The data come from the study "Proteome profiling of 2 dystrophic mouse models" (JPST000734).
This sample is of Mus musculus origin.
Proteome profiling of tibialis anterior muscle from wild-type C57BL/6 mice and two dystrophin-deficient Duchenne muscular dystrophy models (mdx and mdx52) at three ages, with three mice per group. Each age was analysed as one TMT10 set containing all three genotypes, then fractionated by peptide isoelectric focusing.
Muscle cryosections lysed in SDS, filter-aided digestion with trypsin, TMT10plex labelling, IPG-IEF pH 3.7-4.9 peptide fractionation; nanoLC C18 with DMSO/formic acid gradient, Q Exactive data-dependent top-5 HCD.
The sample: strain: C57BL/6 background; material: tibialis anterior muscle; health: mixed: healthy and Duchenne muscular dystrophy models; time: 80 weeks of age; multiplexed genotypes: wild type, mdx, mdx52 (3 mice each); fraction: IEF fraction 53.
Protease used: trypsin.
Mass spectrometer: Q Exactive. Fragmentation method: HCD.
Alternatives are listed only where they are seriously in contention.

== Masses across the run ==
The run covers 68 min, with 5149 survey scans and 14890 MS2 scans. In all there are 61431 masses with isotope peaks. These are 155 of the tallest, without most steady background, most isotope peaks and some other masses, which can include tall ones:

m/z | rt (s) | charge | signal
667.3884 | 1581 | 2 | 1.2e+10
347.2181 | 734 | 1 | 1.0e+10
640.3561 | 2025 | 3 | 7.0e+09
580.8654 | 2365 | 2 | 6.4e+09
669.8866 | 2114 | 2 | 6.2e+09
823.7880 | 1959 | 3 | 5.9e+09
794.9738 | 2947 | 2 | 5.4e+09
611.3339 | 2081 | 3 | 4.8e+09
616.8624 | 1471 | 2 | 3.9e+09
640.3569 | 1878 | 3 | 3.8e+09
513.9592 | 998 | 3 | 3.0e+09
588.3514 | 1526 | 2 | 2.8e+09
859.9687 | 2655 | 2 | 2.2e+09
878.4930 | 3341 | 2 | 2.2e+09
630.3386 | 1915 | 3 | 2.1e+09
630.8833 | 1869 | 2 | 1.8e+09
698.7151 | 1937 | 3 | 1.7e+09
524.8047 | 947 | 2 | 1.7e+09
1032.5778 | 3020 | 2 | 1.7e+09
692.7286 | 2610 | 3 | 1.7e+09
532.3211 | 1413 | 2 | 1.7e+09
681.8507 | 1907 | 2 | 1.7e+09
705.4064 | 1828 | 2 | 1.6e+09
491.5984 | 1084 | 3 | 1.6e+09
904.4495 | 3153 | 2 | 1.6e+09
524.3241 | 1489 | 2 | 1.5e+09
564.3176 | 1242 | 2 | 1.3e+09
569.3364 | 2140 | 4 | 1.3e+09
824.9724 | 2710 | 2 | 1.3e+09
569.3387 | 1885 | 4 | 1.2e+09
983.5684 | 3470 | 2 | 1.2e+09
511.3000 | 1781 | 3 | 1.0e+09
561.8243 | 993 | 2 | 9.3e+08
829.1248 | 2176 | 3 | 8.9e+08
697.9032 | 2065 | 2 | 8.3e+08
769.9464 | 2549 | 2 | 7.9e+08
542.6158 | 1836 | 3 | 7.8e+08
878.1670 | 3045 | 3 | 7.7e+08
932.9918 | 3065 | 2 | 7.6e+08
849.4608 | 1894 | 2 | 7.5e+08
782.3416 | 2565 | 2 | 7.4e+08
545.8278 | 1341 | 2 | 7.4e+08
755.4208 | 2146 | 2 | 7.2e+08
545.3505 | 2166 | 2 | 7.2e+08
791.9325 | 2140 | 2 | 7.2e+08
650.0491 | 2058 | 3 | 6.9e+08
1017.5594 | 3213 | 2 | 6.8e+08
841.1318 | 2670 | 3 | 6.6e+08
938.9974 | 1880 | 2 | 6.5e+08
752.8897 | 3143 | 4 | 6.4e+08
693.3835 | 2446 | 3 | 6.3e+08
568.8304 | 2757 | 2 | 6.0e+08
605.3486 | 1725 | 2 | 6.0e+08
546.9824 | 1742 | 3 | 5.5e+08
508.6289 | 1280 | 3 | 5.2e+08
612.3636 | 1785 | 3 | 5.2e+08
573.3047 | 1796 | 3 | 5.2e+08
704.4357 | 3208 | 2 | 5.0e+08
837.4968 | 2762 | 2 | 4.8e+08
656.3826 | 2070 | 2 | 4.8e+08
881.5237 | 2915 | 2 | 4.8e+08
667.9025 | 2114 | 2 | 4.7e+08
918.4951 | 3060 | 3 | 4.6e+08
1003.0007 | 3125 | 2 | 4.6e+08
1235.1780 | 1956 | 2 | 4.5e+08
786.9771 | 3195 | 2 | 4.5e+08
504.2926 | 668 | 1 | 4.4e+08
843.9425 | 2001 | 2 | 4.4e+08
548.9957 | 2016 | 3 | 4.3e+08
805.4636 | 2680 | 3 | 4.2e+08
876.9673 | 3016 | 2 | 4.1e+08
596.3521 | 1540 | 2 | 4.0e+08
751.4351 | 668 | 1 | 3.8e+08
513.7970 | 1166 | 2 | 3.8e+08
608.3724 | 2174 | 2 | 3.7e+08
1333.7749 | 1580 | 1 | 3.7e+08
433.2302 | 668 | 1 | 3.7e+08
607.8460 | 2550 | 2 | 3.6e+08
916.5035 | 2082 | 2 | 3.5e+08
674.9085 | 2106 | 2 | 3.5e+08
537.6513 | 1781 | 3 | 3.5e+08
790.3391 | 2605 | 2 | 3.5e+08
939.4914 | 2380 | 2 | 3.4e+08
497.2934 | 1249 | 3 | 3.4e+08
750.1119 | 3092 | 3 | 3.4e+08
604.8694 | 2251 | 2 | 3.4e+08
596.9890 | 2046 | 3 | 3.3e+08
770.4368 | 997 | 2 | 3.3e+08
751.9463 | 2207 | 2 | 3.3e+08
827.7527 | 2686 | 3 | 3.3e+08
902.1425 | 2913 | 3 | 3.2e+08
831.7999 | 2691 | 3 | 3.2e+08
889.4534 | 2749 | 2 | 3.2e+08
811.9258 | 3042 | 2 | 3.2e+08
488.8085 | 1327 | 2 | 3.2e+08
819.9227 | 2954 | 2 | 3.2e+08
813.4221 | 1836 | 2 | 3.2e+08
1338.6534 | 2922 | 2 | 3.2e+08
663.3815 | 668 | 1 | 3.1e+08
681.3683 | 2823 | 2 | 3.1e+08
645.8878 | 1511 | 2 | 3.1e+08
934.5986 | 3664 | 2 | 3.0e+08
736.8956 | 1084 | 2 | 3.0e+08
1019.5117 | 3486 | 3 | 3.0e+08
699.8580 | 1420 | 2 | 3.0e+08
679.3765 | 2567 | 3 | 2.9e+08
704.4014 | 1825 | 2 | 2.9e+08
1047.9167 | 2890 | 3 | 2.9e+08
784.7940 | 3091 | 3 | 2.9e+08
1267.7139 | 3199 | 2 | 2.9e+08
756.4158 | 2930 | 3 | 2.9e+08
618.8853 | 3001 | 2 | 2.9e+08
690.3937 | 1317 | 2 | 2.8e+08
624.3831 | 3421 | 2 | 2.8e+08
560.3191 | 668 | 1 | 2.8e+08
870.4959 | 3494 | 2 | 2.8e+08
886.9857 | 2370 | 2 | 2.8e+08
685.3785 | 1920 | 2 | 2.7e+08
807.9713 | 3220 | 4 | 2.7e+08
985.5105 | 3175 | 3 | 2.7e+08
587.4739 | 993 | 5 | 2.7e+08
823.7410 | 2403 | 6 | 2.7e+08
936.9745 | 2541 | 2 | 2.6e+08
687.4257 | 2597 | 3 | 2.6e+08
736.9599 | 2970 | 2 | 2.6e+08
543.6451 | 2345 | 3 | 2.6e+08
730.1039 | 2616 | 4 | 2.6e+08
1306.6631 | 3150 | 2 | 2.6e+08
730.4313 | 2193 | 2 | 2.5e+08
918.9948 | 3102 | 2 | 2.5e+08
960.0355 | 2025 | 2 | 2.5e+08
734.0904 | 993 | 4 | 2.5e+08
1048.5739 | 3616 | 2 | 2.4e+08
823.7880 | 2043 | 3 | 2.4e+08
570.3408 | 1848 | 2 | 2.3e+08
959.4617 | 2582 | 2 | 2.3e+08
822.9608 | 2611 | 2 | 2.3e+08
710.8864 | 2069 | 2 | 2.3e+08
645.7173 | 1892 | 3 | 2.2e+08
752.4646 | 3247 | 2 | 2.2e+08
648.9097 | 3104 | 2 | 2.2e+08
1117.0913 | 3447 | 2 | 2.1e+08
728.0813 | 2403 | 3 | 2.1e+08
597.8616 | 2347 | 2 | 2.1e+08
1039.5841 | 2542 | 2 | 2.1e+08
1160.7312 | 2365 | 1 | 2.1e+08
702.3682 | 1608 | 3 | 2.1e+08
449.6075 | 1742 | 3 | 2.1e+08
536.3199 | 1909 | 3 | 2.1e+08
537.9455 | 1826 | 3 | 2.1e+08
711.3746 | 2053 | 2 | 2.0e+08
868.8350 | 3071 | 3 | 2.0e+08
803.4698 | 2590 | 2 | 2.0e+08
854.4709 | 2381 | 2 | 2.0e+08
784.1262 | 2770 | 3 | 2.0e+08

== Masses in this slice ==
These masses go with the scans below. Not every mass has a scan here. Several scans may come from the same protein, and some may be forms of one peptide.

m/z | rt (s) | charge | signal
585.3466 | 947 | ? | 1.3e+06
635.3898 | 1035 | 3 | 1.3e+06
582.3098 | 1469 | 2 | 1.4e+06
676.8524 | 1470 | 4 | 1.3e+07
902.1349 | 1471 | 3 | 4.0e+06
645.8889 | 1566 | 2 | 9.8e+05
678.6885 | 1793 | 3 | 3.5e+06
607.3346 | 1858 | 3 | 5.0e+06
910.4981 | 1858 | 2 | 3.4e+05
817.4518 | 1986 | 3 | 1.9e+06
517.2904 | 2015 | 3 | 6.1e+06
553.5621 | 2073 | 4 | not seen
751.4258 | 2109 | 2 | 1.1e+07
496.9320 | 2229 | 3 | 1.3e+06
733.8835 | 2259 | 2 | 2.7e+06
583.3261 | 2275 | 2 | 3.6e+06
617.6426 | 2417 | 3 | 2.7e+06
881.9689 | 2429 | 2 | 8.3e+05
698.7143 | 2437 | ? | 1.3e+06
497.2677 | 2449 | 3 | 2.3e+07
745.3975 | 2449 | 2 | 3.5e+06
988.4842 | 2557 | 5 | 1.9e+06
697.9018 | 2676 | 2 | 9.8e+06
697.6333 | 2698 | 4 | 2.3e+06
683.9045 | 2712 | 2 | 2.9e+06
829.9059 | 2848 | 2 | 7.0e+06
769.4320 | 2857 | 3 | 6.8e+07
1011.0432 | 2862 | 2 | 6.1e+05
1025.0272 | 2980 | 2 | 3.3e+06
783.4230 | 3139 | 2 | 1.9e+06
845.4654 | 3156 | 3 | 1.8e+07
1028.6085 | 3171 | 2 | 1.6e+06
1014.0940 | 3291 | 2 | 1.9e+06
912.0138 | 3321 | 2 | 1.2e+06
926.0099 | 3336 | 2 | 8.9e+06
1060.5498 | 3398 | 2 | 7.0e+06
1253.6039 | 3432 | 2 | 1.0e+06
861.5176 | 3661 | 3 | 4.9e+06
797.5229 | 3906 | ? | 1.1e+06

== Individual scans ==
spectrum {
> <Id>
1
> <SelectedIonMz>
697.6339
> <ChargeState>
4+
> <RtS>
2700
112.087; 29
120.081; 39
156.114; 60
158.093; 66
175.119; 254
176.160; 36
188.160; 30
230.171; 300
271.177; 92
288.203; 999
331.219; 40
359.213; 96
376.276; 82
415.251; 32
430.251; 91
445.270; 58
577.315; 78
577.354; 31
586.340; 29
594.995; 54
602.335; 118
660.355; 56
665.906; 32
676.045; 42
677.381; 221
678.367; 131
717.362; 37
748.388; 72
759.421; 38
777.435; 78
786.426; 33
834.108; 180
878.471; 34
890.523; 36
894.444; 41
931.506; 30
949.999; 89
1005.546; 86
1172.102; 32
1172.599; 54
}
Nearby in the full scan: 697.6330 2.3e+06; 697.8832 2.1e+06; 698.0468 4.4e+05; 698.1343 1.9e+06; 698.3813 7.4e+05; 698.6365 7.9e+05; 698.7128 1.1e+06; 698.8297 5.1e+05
Ions assigned: 288.203 y2, 230.171 intact tag, 175.119 y1, 834.108 b18^3, 678.367 b4, 602.335 internal K(+229.16)ED, 359.213 b1, 271.177 y2-NH3, 430.251 b2, 949.999 b15^2, 1005.546 b7, 577.315 b3, 777.435 b5, 158.093 y1-NH3, 445.270 y5^2, 660.355 b4-H2O, 594.995 y13^3, 331.219 a1, 120.081 immonium F, 759.421 b5-H2O, 890.523 b6, 112.087 immonium R-NH3
Possible identities:
1) (+229.16)-EAFTVIDQNRDGIID(-18.01)K(+229.16)EDLR (prob. 40%)
2) (+229.16)-EAFTVIDQNRD(-18.01)GIIDK(+229.16)EDLR (prob. 40%)

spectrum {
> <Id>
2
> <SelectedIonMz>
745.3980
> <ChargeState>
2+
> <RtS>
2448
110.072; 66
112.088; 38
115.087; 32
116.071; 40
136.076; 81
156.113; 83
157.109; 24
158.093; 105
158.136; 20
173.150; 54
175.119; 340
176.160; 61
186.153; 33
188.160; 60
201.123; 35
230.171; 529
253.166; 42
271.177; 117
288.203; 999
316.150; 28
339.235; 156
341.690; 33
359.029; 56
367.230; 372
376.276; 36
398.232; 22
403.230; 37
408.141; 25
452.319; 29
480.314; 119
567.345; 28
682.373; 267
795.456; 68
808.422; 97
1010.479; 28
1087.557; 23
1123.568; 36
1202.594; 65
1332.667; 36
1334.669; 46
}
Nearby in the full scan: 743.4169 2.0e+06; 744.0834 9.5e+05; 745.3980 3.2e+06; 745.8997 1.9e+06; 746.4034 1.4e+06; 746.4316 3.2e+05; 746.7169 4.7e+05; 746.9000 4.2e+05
Ions assigned: 288.203 y2, 230.171 intact tag, 367.230 b1, 175.119 y1, 682.373 b4, 339.235 a1, 480.314 b2, 271.177 y2-NH3, 158.093 y1-NH3, 808.422 y6, 136.076 immonium Y, 795.456 b5, 110.072 immonium H, 1202.594 b8, 112.088 immonium R-NH3, 403.230 y3, 1123.568 y9, 201.123 internal IS, 452.319 a2, 1010.479 y8, 316.150 internal ISD, 567.345 b3, 408.141 internal YED, 157.109 y1-H2O, 1087.557 b7, 398.232 b5^2
Possible identities:
1) (+229.16)-HISDLYEDLR (prob. 99%)

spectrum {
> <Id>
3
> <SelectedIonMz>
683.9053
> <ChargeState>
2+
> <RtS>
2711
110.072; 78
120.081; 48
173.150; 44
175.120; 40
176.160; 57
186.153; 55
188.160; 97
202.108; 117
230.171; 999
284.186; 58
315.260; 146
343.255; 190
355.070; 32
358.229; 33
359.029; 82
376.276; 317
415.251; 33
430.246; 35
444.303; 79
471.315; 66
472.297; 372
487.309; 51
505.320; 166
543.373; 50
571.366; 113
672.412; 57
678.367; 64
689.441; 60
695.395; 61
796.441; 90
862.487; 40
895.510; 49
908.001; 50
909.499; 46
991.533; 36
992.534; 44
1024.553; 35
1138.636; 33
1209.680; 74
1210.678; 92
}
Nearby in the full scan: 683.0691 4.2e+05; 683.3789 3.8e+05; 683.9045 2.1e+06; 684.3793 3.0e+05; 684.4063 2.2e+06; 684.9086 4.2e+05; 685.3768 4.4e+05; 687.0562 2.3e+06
Ions assigned: 230.171 intact tag, 472.297 b2, 376.276 y1, 343.255 b1, 505.320 y2, 315.260 a1, 571.366 b3, 796.441 y4, 444.303 a2, 678.367 y3-NH3, 695.395 y3, 672.412 b4, 487.309 y2-H2O, 543.373 a3, 895.510 y5, 992.534 b6+i, 862.487 b5, 991.533 b6, 1024.553 y6
Possible identities:
1) (+229.16)-LEVTW(+3.99)EK(+229.16) (prob. 90%)

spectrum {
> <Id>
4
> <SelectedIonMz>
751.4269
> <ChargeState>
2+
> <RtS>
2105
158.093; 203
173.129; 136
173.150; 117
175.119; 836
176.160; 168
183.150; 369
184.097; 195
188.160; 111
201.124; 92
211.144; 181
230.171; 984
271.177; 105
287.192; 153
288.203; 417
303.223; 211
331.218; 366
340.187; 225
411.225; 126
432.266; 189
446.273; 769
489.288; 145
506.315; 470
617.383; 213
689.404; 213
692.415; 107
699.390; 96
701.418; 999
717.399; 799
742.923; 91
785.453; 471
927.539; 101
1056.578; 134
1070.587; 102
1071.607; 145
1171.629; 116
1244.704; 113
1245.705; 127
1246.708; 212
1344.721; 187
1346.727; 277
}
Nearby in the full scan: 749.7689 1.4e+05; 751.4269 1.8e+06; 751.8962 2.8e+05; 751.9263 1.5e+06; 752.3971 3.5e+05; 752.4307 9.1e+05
Ions assigned: 230.171 intact tag, 175.119 y1, 717.399 b4, 446.273 y4, 785.453 y7, 288.203 y2, 183.150 internal PI-CO, 331.218 b1, 340.187 internal PIE, 689.404 a4, 303.223 a1, 158.093 y1-NH3, 432.266 b2, 211.144 internal PI, 489.288 b3, 173.129 internal SI-CO, 1056.578 b7, 411.225 internal PIEA, 1171.629 y10, 271.177 y2-NH3, 1070.587 y9, 927.539 b6, 699.390 b4-H2O, 201.124 internal SI
Possible identities:
1) (+229.16)-TTGK(+100.02)PIEASIR (prob. 90%)

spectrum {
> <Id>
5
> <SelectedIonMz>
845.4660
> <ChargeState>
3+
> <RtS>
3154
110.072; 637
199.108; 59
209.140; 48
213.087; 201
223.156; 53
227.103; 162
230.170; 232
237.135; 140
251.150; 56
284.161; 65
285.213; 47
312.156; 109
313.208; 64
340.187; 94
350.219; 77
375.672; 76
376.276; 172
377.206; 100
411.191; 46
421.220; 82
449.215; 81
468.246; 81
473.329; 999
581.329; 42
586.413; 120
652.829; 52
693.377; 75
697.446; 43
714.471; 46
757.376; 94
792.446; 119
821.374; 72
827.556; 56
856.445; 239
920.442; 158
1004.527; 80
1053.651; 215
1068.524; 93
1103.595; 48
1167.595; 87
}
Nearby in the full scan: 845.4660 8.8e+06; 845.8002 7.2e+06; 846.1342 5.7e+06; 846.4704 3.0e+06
Ions assigned: 473.329 y2, 110.072 immonium H, 856.445 b6-CH4SO, 230.170 intact tag, 1053.651 y7, 213.087 internal PD, 376.276 y1, 227.103 internal PE, 920.442 b6, 237.135 internal VH, 586.413 y3, 312.156 internal VPD, 377.206 b1, 757.376 b5-CH4SO, 340.187 internal LPE, 1068.524 b8-CH4SO, 1167.595 b9-CH4SO, 468.246 internal PELQ, 449.215 internal PDVH, 350.219 internal VHL, 821.374 b5, 199.108 internal PE-CO, 827.556 y5, 251.150 internal HL, 223.156 internal HL-CO, 209.140 internal VH-CO, 714.471 y4, 697.446 y4-NH3, 581.329 internal PELQL
Possible identities:
1) (+229.16)-M(+15.99)PEM(+15.99)AVPDVHLPELQLPK(+229.16) (prob. 99%)

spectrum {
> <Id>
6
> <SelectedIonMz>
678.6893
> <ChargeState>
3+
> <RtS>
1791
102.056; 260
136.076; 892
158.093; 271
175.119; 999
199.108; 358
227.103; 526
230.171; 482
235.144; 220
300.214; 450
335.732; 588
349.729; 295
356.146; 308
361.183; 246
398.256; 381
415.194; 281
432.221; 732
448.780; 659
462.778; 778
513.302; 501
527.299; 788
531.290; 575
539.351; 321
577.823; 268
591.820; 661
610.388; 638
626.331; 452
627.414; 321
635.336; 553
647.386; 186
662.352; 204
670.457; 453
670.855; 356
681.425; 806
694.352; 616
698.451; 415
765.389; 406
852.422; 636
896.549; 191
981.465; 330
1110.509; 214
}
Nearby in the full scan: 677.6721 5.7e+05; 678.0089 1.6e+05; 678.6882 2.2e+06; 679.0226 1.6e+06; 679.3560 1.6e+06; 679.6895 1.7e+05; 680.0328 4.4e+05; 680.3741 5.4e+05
Ions assigned: 175.119 y1, 136.076 immonium Y, 681.425 b5-NH3, 527.299 b8^2, 462.778 b7^2, 432.221 y4, 591.820 b9^2, 610.388 b4-NH3, 852.422 y8, 694.352 y6, 531.290 y5, 635.336 b10^2, 227.103 internal PE, 230.171 intact tag, 670.457 a5, 626.331 b10-H2O^2, 698.451 b5, 765.389 y7, 398.256 b6^2, 199.108 internal PE-CO, 670.855 b11^2, 981.465 y9, 627.414 b4, 539.351 b3-NH3, 356.146 internal PEE, 349.729 b5^2, 415.194 y4-NH3, 158.093 y1-NH3, 102.056 immonium E, 361.183 y3, 1110.509 y10
Possible identities:
1) (+229.16)-RLGAAPEEESAYVAGER (prob. 99%)

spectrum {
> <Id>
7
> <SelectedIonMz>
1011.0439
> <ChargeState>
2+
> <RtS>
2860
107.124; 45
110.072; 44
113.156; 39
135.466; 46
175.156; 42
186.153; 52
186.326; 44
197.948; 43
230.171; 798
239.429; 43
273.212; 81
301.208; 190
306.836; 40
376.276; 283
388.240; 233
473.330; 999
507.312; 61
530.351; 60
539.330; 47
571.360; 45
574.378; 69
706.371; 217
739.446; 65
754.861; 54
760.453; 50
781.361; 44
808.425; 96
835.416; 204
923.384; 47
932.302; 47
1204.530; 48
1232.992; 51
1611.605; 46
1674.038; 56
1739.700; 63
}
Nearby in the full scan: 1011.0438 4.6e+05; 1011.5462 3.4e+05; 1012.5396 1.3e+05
Ions assigned: 473.330 y2, 230.171 intact tag, 376.276 y1, 388.240 b2, 706.371 b5, 835.416 b6, 301.208 b1, 808.425 y12-H2O^2, 273.212 a1, 574.378 y3, 507.312 a3, 760.453 y4
Possible identities:
1) (+229.16)-ASFGNEPTVEWTPK(+229.16) (prob. 99%)

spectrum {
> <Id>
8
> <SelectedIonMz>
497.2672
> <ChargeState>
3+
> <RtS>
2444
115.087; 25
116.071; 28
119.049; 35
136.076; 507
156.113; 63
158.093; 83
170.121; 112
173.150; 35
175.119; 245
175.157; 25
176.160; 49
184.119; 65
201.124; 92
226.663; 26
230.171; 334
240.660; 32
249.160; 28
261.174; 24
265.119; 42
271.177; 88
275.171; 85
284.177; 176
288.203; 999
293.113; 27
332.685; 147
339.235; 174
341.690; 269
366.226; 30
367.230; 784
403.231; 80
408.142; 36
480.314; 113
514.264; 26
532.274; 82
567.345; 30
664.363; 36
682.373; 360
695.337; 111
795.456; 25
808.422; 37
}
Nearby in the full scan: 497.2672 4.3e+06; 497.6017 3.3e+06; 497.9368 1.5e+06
Same neutral mass as scan 2, at another charge and at about the same time. Recurring here: that scan's b2, b3, b4, b5, y1, y2, y3 and y6.
Ions assigned: 288.203 y2, 367.230 b1, 136.076 immonium Y, 682.373 b4, 230.171 intact tag, 341.690 b4^2, 175.119 y1, 284.177 b3^2, 339.235 a1, 332.685 b4-H2O^2, 480.314 b2, 695.337 y5, 201.124 internal IS, 271.177 y2-NH3, 275.171 b3-H2O^2, 158.093 y1-NH3, 532.274 y4, 403.231 y3, 184.119 b1^2, 265.119 internal YE-CO, 808.422 y6, 664.363 b4-H2O, 408.142 internal YED, 240.660 b2^2, 567.345 b3, 293.113 internal YE, 514.264 y4-H2O, 795.456 b5
Possible identities:
1) (+229.16)-HISDLYEDLR (prob. 99%)

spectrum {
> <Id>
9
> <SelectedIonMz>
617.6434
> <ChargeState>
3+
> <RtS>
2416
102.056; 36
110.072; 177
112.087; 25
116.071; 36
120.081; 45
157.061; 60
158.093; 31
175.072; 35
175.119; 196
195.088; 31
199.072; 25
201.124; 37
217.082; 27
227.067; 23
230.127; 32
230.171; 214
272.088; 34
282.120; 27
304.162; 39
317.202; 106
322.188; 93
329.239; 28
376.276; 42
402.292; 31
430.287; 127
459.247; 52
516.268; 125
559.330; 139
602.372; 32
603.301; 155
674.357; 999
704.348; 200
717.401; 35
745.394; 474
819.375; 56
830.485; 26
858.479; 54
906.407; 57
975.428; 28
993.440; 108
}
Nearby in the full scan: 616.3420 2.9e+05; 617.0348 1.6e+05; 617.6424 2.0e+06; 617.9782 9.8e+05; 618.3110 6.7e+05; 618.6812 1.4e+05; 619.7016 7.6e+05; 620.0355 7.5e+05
Ions assigned: 674.357 b4, 745.394 b5, 230.171 intact tag, 704.348 y6, 175.119 y1, 110.072 immonium H, 603.301 y5, 559.330 b3, 430.287 b2, 516.268 y4, 993.440 y9, 317.202 b1, 322.188 y2, 157.061 internal SS-H2O, 906.407 y8, 819.375 y7, 858.479 b6, 459.247 y3, 120.081 immonium F, 201.124 internal LS, 102.056 immonium E, 717.401 a5, 175.072 internal SS, 230.127 y3^2, 158.093 y1-NH3, 195.088 internal GH, 402.292 a2, 975.428 y9-H2O, 282.120 internal SGH, 217.082 internal DT, 830.485 a6, 112.087 immonium R-NH3, 199.072 internal DT-H2O
Possible identities:
1) (+229.16)-SLEDALSSDTSGHFR (prob. 99%)

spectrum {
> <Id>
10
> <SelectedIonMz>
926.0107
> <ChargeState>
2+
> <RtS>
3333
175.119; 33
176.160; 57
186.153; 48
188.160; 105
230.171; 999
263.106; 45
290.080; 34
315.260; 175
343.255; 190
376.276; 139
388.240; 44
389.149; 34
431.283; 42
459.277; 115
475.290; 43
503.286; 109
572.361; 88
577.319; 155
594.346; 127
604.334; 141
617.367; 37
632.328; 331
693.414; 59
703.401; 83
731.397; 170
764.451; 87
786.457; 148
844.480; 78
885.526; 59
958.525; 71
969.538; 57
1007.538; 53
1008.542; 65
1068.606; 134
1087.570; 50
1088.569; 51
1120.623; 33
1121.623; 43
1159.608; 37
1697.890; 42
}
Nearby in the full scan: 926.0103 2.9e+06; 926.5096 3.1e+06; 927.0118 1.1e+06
Ions assigned: 230.171 intact tag, 632.328 b3, 343.255 b1, 315.260 a1, 731.397 b4, 577.319 y2-NH3, 604.334 a3, 376.276 y1, 594.346 y2, 503.286 b2, 764.451 y4, 703.401 a4, 844.480 b5, 958.525 b6, 1008.542 y6+i, 693.414 y3, 1007.538 y6, 1088.569 b7+i, 1087.570 b7, 475.290 a2, 1121.623 y7+i, 290.080 internal C(+57.02)E, 389.149 internal C(+57.02)EV, 1120.623 y7
Possible identities:
1) (+229.16)-IC(+57.02)EVINEAVW(+31.99)K(+229.16) (prob. 90%)

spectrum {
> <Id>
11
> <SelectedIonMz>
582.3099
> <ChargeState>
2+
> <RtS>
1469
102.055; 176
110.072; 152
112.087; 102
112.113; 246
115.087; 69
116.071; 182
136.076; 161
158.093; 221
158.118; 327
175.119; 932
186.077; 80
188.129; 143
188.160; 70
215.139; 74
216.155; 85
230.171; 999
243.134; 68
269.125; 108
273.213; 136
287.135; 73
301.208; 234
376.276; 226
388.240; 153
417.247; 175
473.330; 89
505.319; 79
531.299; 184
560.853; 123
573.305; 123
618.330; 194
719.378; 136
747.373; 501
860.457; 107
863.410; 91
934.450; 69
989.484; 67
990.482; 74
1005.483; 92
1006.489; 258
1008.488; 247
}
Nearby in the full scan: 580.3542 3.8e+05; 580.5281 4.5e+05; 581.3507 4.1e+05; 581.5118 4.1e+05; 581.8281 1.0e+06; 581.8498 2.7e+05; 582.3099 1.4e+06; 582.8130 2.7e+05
Ions assigned: 230.171 intact tag, 175.119 y1, 747.373 b5, 301.208 b1, 158.093 y1-NH3, 618.330 b4, 531.299 b3, 102.055 immonium E, 417.247 y3, 388.240 b2, 719.378 a5, 273.213 a1, 573.305 precursor-H2O^2, 860.457 b6, 112.087 immonium R-NH3, 863.410 y7, 215.139 internal EL-CO, 287.135 y2-NH3, 243.134 internal EL
Possible identities:
1) (+229.16)-ASE(+14.02)SELER (prob. 90%)

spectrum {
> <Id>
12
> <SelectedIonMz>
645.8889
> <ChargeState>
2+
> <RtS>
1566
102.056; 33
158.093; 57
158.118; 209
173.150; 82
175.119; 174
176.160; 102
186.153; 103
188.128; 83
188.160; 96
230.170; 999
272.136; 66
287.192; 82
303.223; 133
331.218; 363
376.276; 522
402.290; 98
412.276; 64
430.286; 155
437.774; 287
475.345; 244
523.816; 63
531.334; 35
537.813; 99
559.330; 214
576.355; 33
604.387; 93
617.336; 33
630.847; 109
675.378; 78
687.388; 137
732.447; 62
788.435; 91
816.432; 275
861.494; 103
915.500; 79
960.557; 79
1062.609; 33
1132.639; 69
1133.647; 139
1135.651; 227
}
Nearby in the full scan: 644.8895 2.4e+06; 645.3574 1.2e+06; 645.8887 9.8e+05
Ions assigned: 230.170 intact tag, 376.276 y1, 331.218 b1, 816.432 b5, 475.345 y2, 559.330 b3, 430.286 b2, 687.388 b4, 303.223 a1, 861.494 y5, 402.290 a2, 604.387 y3, 788.435 a5, 960.557 y6, 915.500 b6, 412.276 b2-H2O, 732.447 y4, 531.334 a3, 102.056 immonium E
Possible identities:
1) (+229.16)-TVEQEVK(+229.16) (prob. 99%)

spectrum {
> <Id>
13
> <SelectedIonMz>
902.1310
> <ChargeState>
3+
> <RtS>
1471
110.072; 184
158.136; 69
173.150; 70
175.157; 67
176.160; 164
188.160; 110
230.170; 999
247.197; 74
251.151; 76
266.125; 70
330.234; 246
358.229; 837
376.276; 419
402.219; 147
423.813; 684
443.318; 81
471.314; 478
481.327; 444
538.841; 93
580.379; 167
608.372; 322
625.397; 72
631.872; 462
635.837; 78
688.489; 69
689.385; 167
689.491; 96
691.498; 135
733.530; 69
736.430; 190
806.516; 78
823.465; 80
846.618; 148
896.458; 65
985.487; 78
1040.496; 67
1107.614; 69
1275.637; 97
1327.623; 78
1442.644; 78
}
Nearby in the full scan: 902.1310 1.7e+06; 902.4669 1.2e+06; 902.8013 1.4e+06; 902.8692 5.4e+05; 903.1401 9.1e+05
Ions assigned: 230.170 intact tag, 358.229 b1, 423.813 y3^2, 471.314 b2, 631.872 y7^2, 481.327 y4^2, 376.276 y1, 608.372 b3, 330.234 a1, 736.430 b4, 110.072 immonium H, 689.385 y8^2, 580.379 a3, 846.618 y3, 538.841 y5^2, 443.318 a2, 823.465 b5, 1327.623 b9, 1442.644 b10, 251.151 internal LH, 266.125 internal HQ, 733.530 y2, 1040.496 y14-NH3^2, 896.458 precursor-NH3^3
Possible identities:
1) (+229.16)-QLHQSC(+57.02)QTDDGEDDLK(+229.16)K(+229.16) (prob. 99%)

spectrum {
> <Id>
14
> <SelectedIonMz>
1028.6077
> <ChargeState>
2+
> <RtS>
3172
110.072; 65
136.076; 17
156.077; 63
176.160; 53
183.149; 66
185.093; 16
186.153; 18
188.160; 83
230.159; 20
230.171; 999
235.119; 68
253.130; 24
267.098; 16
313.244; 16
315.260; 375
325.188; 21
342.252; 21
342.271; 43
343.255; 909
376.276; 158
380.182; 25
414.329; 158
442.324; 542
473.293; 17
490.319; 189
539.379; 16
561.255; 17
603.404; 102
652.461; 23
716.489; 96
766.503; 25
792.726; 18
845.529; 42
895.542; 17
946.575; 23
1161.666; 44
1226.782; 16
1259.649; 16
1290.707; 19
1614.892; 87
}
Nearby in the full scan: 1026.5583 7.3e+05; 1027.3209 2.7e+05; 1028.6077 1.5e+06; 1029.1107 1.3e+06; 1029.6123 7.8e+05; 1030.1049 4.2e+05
Ions assigned: 230.171 intact tag, 343.255 b1, 442.324 b2, 315.260 a1, 490.319 y2, 376.276 y1, 414.329 a2, 603.404 y3, 716.489 y4, 1614.892 y13, 1161.666 y9, 845.529 y5, 766.503 b5, 946.575 y6, 652.461 b4, 325.188 internal PIN, 1290.707 y10, 895.542 b6, 473.293 y2-NH3, 539.379 b3
Possible identities:
1) (+229.16)-LVPINEGGTTELLNK(+229.16) (prob. 99%)

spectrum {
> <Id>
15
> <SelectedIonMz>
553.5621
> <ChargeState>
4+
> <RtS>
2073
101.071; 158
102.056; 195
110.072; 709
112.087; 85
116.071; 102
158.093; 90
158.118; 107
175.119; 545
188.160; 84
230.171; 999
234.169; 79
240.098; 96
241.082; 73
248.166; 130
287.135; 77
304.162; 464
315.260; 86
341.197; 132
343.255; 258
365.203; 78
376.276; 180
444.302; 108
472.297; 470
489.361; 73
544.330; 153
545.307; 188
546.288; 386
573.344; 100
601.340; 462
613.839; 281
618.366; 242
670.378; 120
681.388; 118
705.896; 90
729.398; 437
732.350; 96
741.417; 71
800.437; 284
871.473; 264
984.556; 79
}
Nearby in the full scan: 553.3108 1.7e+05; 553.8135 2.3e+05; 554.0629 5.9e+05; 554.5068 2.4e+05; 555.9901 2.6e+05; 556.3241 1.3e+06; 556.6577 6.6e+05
Ions assigned: 230.171 intact tag, 110.072 immonium H, 175.119 y1, 472.297 b2, 304.162 y2, 601.340 b3, 729.398 b4, 546.288 y4, 800.437 b5, 613.839 y8^2, 871.473 b6, 343.255 b1, 102.056 immonium E, 545.307 y7^2, 101.071 immonium Q, 544.330 internal K(+229.16)AD, 670.378 y9^2, 681.388 internal HK(+229.16)AD, 444.302 a2, 573.344 a3, 732.350 y6, 158.093 y1-NH3, 705.896 y10^2, 315.260 a1, 112.087 immonium R-NH3, 984.556 b7, 287.135 y2-NH3, 741.417 y11^2
Possible identities:
1) (+229.16)-LEEQAALHK(+229.16)ADIEER as its M+1 isotope (prob. 99%)

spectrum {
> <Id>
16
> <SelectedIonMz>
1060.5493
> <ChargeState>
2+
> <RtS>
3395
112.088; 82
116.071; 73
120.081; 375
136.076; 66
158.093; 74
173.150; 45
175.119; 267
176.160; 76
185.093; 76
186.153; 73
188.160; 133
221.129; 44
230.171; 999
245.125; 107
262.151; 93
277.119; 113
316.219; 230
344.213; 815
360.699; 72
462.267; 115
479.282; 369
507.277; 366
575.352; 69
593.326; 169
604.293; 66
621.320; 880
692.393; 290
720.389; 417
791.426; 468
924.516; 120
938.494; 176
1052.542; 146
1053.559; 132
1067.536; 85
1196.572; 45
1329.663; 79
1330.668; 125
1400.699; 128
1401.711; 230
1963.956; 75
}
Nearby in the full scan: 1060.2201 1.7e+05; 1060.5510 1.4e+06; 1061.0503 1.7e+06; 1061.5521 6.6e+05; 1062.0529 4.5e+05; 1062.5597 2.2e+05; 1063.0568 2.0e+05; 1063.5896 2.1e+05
Ions assigned: 230.171 intact tag, 621.320 b3, 344.213 b1, 791.426 b5, 720.389 b4, 120.081 immonium F, 479.282 a2, 507.277 b2, 692.393 a4, 175.119 y1, 316.219 a1, 938.494 b6, 593.326 a3, 1053.559 y9, 1400.699 y12, 1330.668 y11+i, 924.516 y8, 462.267 y4, 277.119 internal FE, 245.125 y2-NH3, 262.151 y2, 1067.536 b7, 112.088 immonium R-NH3, 1329.663 y11, 158.093 y1-NH3, 575.352 y5, 604.293 b3-NH3, 136.076 immonium Y, 1196.572 b8
Possible identities:
1) (+229.16)-NYNVAFEETTFLSLSR (prob. 99%)

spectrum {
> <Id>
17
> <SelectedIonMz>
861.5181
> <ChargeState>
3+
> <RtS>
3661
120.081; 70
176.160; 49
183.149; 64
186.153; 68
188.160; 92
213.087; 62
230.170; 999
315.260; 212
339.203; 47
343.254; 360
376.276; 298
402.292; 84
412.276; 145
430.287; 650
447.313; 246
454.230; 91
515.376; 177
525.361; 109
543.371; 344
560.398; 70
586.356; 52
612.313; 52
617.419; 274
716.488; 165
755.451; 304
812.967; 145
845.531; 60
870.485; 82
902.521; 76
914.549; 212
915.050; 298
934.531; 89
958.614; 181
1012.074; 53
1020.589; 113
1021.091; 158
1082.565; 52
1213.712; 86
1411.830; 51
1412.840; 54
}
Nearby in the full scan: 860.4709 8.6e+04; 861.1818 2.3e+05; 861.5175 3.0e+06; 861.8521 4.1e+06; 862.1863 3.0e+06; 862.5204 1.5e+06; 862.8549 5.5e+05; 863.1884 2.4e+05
Ions assigned: 230.170 intact tag, 430.287 b2, 343.254 b1, 543.371 b3, 755.451 b5, 376.276 y1, 915.050 y14^2+i, 617.419 y4, 447.313 y2, 914.549 y14^2, 315.260 a1, 958.614 y7, 515.376 a3, 716.488 y5, 1021.091 y16^2+i, 812.967 b12^2, 412.276 b2-H2O, 1020.589 y16^2, 525.361 b3-H2O, 454.230 internal PLQD, 402.292 a2, 902.521 b6, 120.081 immonium F, 560.398 y3, 213.087 internal PD, 845.531 y6, 1412.840 y11+i, 1012.074 b16^2, 586.356 b8^2, 1411.830 y11, 339.203 internal PLQ
Possible identities:
1) (+229.16)-LSIPDFLRPLQDLEVGLAK(+229.16) (prob. 99%)

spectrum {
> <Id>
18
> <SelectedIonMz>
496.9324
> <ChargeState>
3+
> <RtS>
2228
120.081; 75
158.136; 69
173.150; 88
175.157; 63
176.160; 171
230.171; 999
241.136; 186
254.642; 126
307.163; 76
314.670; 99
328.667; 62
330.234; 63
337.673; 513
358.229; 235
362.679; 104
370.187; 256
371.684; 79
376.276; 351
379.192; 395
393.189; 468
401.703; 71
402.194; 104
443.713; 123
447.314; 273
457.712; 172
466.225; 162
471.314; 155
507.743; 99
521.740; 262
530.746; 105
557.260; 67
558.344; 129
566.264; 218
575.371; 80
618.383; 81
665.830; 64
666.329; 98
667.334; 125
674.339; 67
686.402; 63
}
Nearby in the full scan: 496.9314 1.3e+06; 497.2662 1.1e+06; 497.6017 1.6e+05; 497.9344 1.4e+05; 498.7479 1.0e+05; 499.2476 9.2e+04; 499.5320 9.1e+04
Ions assigned: 230.171 intact tag, 376.276 y1, 447.314 y2, 358.229 b1, 471.314 b2, 558.344 y3-NH3, 618.383 b3, 575.371 y3, 120.081 immonium F, 686.402 y4-H2O, 330.234 a1
Possible identities:
1) (+229.16)-QLFEEQAK(+229.16) and a calcium ion in place of two protons (+37.947 Da), position not fixed by the fragments (prob. 90%)

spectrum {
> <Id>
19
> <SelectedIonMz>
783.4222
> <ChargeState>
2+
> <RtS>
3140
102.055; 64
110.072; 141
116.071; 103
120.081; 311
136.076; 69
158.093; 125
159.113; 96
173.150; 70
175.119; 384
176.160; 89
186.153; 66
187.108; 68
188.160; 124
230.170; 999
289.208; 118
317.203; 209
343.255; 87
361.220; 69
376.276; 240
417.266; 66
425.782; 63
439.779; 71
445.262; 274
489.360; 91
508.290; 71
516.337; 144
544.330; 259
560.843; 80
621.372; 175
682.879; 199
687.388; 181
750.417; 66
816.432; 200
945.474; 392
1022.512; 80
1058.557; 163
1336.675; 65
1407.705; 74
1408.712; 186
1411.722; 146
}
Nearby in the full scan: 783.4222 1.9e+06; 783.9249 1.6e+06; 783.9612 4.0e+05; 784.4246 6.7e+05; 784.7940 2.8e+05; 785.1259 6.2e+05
Ions assigned: 230.170 intact tag, 945.474 b6, 175.119 y1, 120.081 immonium F, 445.262 b2, 544.330 b3, 317.203 b1, 816.432 b5, 687.388 b4, 621.372 y5, 1058.557 b7, 516.337 a3, 158.093 y1-NH3, 289.208 a1, 159.113 internal SV-CO, 1022.512 y8, 508.290 y4, 361.220 y3, 187.108 internal SV, 750.417 y6, 417.266 a2, 102.055 immonium E
Possible identities:
1) (+229.16)-SQVE(+14.02)EELFSVR (prob. 90%)

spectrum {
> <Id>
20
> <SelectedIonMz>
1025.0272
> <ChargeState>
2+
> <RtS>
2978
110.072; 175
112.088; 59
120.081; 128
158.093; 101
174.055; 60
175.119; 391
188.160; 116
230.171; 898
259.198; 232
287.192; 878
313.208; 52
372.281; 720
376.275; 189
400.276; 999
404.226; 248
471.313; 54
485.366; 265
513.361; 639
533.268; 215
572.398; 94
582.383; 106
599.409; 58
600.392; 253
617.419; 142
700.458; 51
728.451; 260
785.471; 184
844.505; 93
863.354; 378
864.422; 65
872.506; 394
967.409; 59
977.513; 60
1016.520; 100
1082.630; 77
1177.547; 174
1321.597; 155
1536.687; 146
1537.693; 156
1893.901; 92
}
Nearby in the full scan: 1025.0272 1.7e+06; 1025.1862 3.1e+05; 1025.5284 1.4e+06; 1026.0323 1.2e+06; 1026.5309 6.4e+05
Ions assigned: 400.276 b2, 230.171 intact tag, 287.192 b1, 372.281 a2, 513.361 b3, 872.506 b7, 175.119 y1, 863.354 y6-NH3, 485.366 a3, 728.451 b5, 600.392 b4, 404.226 y3, 259.198 a1, 533.268 y4, 785.471 b6, 1177.547 y9, 1537.693 y13+i, 1321.597 y11, 1536.687 y13, 582.383 b4-H2O, 158.093 y1-NH3, 1016.520 precursor-NH3^2, 572.398 a4, 844.505 a7, 112.088 immonium R-NH3, 967.409 y7, 700.458 a5
Possible identities:
1) (+229.16)-GLLSQGSPLSW(+31.99)EETQR (prob. 85%)

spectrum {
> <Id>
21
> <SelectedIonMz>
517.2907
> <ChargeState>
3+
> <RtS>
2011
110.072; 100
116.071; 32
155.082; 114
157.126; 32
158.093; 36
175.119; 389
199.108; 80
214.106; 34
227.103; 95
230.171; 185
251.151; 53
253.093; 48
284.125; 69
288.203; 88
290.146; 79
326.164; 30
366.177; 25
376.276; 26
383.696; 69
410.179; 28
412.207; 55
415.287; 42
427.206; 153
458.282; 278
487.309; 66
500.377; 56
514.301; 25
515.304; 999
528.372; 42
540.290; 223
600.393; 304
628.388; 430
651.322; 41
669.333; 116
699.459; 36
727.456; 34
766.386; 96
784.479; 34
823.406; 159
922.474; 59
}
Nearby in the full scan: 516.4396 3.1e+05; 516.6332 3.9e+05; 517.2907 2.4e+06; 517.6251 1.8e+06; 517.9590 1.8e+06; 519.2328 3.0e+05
Ions assigned: 515.304 b2, 628.388 b3, 175.119 y1, 600.393 a3, 458.282 b1, 540.290 y4, 230.171 intact tag, 823.406 y7, 427.206 y3, 669.333 y5, 155.082 internal GP, 110.072 immonium H, 766.386 y6, 227.103 internal PE, 199.108 internal PE-CO, 290.146 y2, 383.696 y6^2, 284.125 internal GPE, 487.309 a2, 922.474 y8, 412.207 y7^2, 251.151 internal LH, 253.093 internal HD, 651.322 y5-H2O, 699.459 a4, 158.093 y1-NH3, 784.479 b5, 727.456 b4, 214.106 y3^2, 326.164 y5-H2O^2, 410.179 y3-NH3, 366.177 internal LHD
Possible identities:
1) (+229.16)-K(+100.02)GLVGPELHDR (prob. 90%)

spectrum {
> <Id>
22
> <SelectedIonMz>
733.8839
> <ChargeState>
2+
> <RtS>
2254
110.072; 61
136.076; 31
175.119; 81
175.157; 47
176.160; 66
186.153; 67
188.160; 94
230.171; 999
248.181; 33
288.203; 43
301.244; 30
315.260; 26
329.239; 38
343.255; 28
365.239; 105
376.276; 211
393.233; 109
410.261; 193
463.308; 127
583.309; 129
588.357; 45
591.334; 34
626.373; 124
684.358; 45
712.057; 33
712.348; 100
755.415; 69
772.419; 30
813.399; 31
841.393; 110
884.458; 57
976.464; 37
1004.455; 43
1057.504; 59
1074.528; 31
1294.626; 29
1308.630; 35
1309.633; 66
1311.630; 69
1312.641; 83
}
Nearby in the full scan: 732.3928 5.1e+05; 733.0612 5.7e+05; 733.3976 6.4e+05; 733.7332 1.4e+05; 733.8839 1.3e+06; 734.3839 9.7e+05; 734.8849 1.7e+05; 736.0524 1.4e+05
Ions assigned: 230.171 intact tag, 376.276 y1, 583.309 b2, 463.308 y2, 626.373 y3, 841.393 b4, 393.233 b1, 365.239 a1, 712.348 b3, 755.415 y4, 1057.504 y6-NH3, 884.458 y5, 684.358 a3, 1004.455 b5, 976.464 a5, 813.399 a4, 136.076 immonium Y, 1074.528 y6
Possible identities:
1) (+229.16)-YW(+3.99)EEYSK(+229.16) (prob. 90%)

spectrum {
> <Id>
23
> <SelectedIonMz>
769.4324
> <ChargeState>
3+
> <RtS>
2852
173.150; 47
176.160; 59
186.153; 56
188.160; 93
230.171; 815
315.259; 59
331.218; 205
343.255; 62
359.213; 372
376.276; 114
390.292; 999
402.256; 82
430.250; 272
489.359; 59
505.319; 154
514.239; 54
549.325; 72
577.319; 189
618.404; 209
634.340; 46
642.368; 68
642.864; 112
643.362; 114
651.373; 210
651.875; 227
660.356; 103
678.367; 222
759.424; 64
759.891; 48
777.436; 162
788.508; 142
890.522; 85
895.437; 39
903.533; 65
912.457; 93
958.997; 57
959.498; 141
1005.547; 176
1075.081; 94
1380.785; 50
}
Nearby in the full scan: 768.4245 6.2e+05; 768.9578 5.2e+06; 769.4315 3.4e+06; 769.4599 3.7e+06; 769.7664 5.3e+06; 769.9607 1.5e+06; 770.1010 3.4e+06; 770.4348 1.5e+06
Ions assigned: none
Possible identities: none found

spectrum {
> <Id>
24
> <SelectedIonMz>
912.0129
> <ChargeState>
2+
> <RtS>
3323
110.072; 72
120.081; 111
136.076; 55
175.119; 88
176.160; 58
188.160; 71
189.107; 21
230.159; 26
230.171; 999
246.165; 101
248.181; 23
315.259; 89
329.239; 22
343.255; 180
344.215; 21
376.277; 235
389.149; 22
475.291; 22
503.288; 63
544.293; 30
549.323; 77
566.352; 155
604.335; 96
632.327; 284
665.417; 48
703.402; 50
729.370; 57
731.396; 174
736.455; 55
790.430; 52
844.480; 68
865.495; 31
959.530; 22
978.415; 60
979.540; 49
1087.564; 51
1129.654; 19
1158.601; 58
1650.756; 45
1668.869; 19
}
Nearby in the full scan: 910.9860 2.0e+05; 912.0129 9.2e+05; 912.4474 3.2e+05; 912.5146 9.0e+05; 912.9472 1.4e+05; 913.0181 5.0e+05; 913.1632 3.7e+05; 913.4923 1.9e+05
Against scan 10, this peptide measures about 28.00 Da lighter. The peaks in common include scan 10's b1, b2, b3, b4, b5, b7 and y1. Shifted by that mass: that scan's y2 to 566.352, y3 to 665.417, y4 to 736.455, y6 to 979.540.
Ions assigned: 230.171 intact tag, 632.327 b3, 376.277 y1, 343.255 b1, 731.396 b4, 566.352 y2, 604.335 a3, 315.259 a1, 549.323 y2-NH3, 844.480 b5, 503.288 b2, 1158.601 b8, 736.455 y4, 1087.564 b7, 703.402 a4, 979.540 y6, 665.417 y3, 865.495 y5, 389.149 internal C(+57.02)EV, 475.291 a2
Possible identities:
1) (+229.16)-IC(+57.02)EVINEAVW(+3.99)K(+229.16) (prob. 90%)

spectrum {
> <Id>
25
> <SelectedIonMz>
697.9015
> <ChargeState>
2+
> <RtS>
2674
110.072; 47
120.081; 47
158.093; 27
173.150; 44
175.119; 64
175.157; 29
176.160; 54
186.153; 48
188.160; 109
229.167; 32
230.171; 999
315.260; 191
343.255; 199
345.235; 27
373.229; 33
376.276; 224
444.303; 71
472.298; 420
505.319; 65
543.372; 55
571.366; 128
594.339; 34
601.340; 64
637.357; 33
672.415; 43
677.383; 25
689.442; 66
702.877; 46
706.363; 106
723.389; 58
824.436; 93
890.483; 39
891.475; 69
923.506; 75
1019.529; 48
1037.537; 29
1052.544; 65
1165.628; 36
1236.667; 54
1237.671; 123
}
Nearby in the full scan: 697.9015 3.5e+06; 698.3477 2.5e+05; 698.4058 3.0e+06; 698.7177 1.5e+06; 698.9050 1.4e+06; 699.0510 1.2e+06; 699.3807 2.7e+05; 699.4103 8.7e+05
Compared with scan 3, this peptide measures about 27.99 Da heavier. The peaks in common include scan 3's b1, b2, b3, b4, y1 and y2. Shifted by that mass: that scan's b5 to 890.483, b6 to 1019.529, y3 to 723.389, y4 to 824.436, y5 to 923.506.
Ions assigned: 230.171 intact tag, 472.298 b2, 376.276 y1, 343.255 b1, 315.260 a1, 571.366 b3, 706.363 y3-NH3, 824.436 y4, 923.506 y5, 444.303 a2, 505.319 y2, 1052.544 y6, 723.389 y3, 543.372 a3, 1019.529 b6, 672.415 b4, 890.483 b5
Possible identities:
1) (+229.16)-LEVTW(+31.99)EK(+229.16) (prob. 90%)

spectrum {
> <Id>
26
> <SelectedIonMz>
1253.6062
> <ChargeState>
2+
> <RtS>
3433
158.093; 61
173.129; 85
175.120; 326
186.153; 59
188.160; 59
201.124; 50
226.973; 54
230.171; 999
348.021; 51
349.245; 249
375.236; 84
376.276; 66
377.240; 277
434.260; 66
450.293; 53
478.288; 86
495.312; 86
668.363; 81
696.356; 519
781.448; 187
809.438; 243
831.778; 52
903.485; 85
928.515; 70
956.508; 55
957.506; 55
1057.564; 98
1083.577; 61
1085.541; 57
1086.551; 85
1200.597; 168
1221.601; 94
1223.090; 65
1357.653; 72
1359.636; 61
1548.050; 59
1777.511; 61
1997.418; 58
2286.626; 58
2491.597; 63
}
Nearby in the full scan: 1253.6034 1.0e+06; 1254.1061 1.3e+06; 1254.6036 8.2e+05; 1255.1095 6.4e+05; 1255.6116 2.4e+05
Ions assigned: 230.171 intact tag, 696.356 b3, 175.120 y1, 377.240 b1, 349.245 a1, 809.438 b4, 781.448 a4, 1057.564 a6, 1221.601 precursor-CH4SO^2, 478.288 b2, 903.485 y9, 173.129 internal SL-CO, 375.236 y3, 668.363 a3, 1357.653 y13-CH4SO, 928.515 a5, 1359.636 b8, 158.093 y1-NH3, 1083.577 y11-CH4SO, 1085.541 b6, 957.506 b5+i, 956.508 b5, 450.293 a2, 201.124 internal SL
Possible identities:
1) (+229.16)-FTW(+31.99)LFENC(+57.02)PM(+15.99)GSLAAESIR (prob. 80%)
2) (+229.16)-FTW(+31.99)LFENC(+57.02)P(+15.99)MGSLAAESIR (prob. 10%)

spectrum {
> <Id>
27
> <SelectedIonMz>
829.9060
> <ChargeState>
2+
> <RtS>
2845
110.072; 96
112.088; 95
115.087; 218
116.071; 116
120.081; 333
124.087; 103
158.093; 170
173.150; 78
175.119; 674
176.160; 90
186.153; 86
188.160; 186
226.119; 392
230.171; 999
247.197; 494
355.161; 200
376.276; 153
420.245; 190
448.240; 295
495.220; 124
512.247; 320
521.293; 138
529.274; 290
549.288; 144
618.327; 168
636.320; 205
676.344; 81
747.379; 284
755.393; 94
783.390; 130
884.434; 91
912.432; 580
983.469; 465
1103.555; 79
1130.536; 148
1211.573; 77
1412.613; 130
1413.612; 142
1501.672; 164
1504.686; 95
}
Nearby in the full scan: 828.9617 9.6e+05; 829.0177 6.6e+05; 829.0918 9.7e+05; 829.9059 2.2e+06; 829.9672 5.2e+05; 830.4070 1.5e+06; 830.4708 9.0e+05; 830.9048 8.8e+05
Ions assigned: 230.171 intact tag, 175.119 y1, 912.432 b5, 983.469 b6, 226.119 internal PQ, 120.081 immonium F, 512.247 y8^2, 448.240 b1, 529.274 y4, 747.379 y6, 636.320 b3, 355.161 internal PQE, 420.245 a1, 158.093 y1-NH3, 1130.536 b7, 549.288 b2, 521.293 a2, 783.390 b4, 112.088 immonium R-NH3, 755.393 a4, 884.434 a5, 676.344 y5, 1211.573 y10
Possible identities:
1) (+229.16)-W(+31.99)TSFEAFPQER (prob. 90%)

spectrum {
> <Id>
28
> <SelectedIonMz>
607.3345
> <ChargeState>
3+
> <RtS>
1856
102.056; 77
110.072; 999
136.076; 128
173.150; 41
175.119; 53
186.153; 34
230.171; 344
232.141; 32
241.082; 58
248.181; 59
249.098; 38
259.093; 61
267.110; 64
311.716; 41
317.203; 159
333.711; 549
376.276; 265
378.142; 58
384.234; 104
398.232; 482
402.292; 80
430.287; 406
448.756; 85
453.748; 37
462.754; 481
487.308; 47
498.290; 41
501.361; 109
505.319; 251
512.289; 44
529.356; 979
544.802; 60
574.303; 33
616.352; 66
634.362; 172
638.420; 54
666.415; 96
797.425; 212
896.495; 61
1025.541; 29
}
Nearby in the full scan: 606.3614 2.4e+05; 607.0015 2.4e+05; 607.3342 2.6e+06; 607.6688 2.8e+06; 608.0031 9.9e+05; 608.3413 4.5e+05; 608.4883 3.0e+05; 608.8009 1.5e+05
Ions assigned: 110.072 immonium H, 529.356 b3, 333.711 b4^2, 398.232 b5^2, 462.754 b6^2, 430.287 b2, 230.171 intact tag, 376.276 y1, 505.319 y2, 797.425 y4, 634.362 y3, 317.203 b1, 136.076 immonium Y, 501.361 a3, 666.415 b4, 402.292 a2, 102.056 immonium E, 616.352 y3-H2O, 267.110 internal HE, 896.495 y5, 259.093 internal EE, 241.082 internal EE-H2O, 638.420 a4, 487.308 y2-H2O, 512.289 b7^2, 249.098 internal HE-H2O, 453.748 b6-H2O^2, 1025.541 y6
Possible identities:
1) (+229.16)-SIVHEEVYEEK(+229.16) (prob. 99%)

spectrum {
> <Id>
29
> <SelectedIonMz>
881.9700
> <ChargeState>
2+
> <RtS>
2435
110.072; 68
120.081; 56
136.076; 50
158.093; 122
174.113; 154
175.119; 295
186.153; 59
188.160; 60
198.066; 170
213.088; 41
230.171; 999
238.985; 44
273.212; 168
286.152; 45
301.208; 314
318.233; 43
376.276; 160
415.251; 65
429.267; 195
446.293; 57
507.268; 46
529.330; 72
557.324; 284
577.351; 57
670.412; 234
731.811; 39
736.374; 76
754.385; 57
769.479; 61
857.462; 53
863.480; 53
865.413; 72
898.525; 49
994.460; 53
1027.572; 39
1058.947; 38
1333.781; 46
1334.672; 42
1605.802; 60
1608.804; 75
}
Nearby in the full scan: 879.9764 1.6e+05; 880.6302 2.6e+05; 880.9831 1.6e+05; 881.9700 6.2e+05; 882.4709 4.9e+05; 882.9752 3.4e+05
Ions assigned: 230.171 intact tag, 301.208 b1, 175.119 y1, 557.324 b3, 670.412 b4, 429.267 b2, 273.212 a1, 158.093 y1-NH3, 736.374 y6, 865.413 y7, 529.330 a3, 769.479 b5, 120.081 immonium F, 994.460 y8, 898.525 b6, 507.268 y4, 286.152 y2-NH3, 1334.672 y11, 1027.572 b7
Possible identities:
1) (+229.16)-AQQLVEETQGFQR (prob. 99%)

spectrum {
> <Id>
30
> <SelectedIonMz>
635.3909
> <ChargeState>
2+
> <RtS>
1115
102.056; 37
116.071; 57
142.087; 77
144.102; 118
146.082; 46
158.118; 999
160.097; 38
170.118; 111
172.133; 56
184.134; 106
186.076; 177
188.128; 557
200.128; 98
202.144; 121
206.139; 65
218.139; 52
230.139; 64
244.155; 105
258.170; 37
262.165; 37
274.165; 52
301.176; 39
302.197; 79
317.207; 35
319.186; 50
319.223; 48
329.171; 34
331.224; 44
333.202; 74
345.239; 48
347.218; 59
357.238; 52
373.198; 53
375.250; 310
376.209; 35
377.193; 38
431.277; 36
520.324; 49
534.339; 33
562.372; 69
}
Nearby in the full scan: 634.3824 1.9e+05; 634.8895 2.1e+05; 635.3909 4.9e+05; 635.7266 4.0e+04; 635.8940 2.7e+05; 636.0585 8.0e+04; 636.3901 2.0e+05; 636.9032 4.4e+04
Ions assigned: none
Possible identities: no confident match

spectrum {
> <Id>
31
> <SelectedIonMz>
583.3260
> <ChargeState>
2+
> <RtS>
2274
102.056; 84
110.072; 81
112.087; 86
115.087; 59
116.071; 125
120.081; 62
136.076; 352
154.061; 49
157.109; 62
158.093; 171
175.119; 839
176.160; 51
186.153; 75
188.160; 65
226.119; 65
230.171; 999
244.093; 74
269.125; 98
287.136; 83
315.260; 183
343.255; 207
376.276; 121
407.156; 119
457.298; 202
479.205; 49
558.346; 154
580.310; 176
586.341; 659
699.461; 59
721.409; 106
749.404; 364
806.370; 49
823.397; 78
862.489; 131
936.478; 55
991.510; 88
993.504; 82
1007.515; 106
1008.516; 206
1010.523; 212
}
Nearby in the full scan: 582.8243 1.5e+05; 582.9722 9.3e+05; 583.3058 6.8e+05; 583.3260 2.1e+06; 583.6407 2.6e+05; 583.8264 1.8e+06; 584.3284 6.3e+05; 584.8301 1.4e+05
Ions assigned: 230.171 intact tag, 175.119 y1, 586.341 b3, 749.404 b4, 136.076 immonium Y, 343.255 b1, 457.298 b2, 315.260 a1, 580.310 y4, 158.093 y1-NH3, 558.346 a3, 862.489 b5, 407.156 internal NEY, 721.409 a4, 112.087 immonium R-NH3, 102.056 immonium E, 287.136 y2-NH3, 823.397 y6, 244.093 internal NE, 157.109 y1-H2O, 806.370 y6-NH3
Possible identities:
1) (+229.16)-INEYLER (prob. 99%)

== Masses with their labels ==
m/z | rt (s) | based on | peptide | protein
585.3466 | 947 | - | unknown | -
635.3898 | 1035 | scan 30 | unknown | -
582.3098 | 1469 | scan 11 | (+229.16)-ASE(+14.02)SELER | Plec
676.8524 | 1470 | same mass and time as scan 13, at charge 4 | (+229.16)-QLHQSC(+57.02)QTDDGEDDLK(+229.16)K(+229.16) | Cops2
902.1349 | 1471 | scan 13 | (+229.16)-QLHQSC(+57.02)QTDDGEDDLK(+229.16)K(+229.16) | Cops2
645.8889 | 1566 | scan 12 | (+229.16)-TVEQEVK(+229.16) | Trdn
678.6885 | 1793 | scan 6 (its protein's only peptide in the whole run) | (+229.16)-RLGAAPEEESAYVAGER | Nsfl1c (rests on one peptide)
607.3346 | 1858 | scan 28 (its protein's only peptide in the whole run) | (+229.16)-SIVHEEVYEEK(+229.16) | Svs6 (rests on one peptide)
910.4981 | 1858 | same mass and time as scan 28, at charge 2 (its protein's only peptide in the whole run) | (+229.16)-SIVHEEVYEEK(+229.16) | Svs6 (rests on one peptide)
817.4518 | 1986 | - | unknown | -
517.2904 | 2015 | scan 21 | (+229.16)-K(+100.02)GLVGPELHDR | Plec
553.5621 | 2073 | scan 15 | (+229.16)-LEEQAALHK(+229.16)ADIEER as its M+1 isotope | Plec
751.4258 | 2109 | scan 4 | (+229.16)-TTGK(+100.02)PIEASIR | Anxa6
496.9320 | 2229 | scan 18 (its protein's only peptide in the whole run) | (+229.16)-QLFEEQAK(+229.16) and a calcium ion in place of two protons (+37.947 Da), position not fixed by the fragments | Kars1 (rests on one peptide)
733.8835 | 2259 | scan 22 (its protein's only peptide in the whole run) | (+229.16)-YW(+3.99)EEYSK(+229.16) | Cul2 (rests on one peptide)
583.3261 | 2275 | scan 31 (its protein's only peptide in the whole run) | (+229.16)-INEYLER | Capn7 (rests on one peptide)
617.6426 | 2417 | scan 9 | (+229.16)-SLEDALSSDTSGHFR | Anxa6
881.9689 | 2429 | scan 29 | (+229.16)-AQQLVEETQGFQR | Plec
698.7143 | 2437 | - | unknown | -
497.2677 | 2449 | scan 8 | (+229.16)-HISDLYEDLR | Plec
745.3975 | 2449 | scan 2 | (+229.16)-HISDLYEDLR | Plec
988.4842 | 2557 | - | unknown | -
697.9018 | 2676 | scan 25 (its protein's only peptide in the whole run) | (+229.16)-LEVTW(+31.99)EK(+229.16) | Lars2 (rests on one peptide)
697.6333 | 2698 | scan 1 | (+229.16)-EAFTVIDQNRDGIID(-18.01)K(+229.16)EDLR (only a guess) | Myl11, if the peptide is right
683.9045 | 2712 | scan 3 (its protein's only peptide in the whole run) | (+229.16)-LEVTW(+3.99)EK(+229.16) | Lars2 (rests on one peptide)
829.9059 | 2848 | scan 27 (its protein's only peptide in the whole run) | (+229.16)-W(+31.99)TSFEAFPQER | Klhl40 (rests on one peptide)
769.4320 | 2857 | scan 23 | unknown | -
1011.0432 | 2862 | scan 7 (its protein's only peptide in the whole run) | (+229.16)-ASFGNEPTVEWTPK(+229.16) | Adamts1 (rests on one peptide)
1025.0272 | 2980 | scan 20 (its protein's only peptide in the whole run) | (+229.16)-GLLSQGSPLSW(+31.99)EETQR | Gclc (rests on one peptide)
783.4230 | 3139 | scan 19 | (+229.16)-SQVE(+14.02)EELFSVR | Plec
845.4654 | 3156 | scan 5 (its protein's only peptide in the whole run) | (+229.16)-M(+15.99)PEM(+15.99)AVPDVHLPELQLPK(+229.16) | Prx (rests on one peptide)
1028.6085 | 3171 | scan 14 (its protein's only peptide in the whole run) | (+229.16)-LVPINEGGTTELLNK(+229.16) | Lztfl1 (rests on one peptide)
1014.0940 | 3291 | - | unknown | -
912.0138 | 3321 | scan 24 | (+229.16)-IC(+57.02)EVINEAVW(+3.99)K(+229.16) | Tpp2
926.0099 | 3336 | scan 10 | (+229.16)-IC(+57.02)EVINEAVW(+31.99)K(+229.16) | Tpp2
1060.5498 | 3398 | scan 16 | (+229.16)-NYNVAFEETTFLSLSR | Speg
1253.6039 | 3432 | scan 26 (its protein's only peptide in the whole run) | (+229.16)-FTW(+31.99)LFENC(+57.02)PM(+15.99)GSLAAESIR (site uncertain) | Xirp1 (rests on one peptide)
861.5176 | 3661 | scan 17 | (+229.16)-LSIPDFLRPLQDLEVGLAK(+229.16) | Speg
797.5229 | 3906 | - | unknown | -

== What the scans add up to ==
- Scans 2, 8, 11, 15, 19, 21 and 29: 6 peptides of Plectin (Plec, Q9QXS1). These scans cover residues 210-219, 2025-2039, 2046-2053, 2369-2379, 2499-2511 and 3894-3904 of its 4691 residues.
- Scans 4 and 9: 2 peptides of Annexin A6 (Anxa6, P14824). These scans cover residues 221-231 and 484-498 of its 673 residues.
- Scans 16 and 17: 2 peptides of Striated muscle-specific serine/threonine-protein kinase (Speg, Q62407). These scans cover residues 1190-1208 and 1816-1831 of its 3262 residues.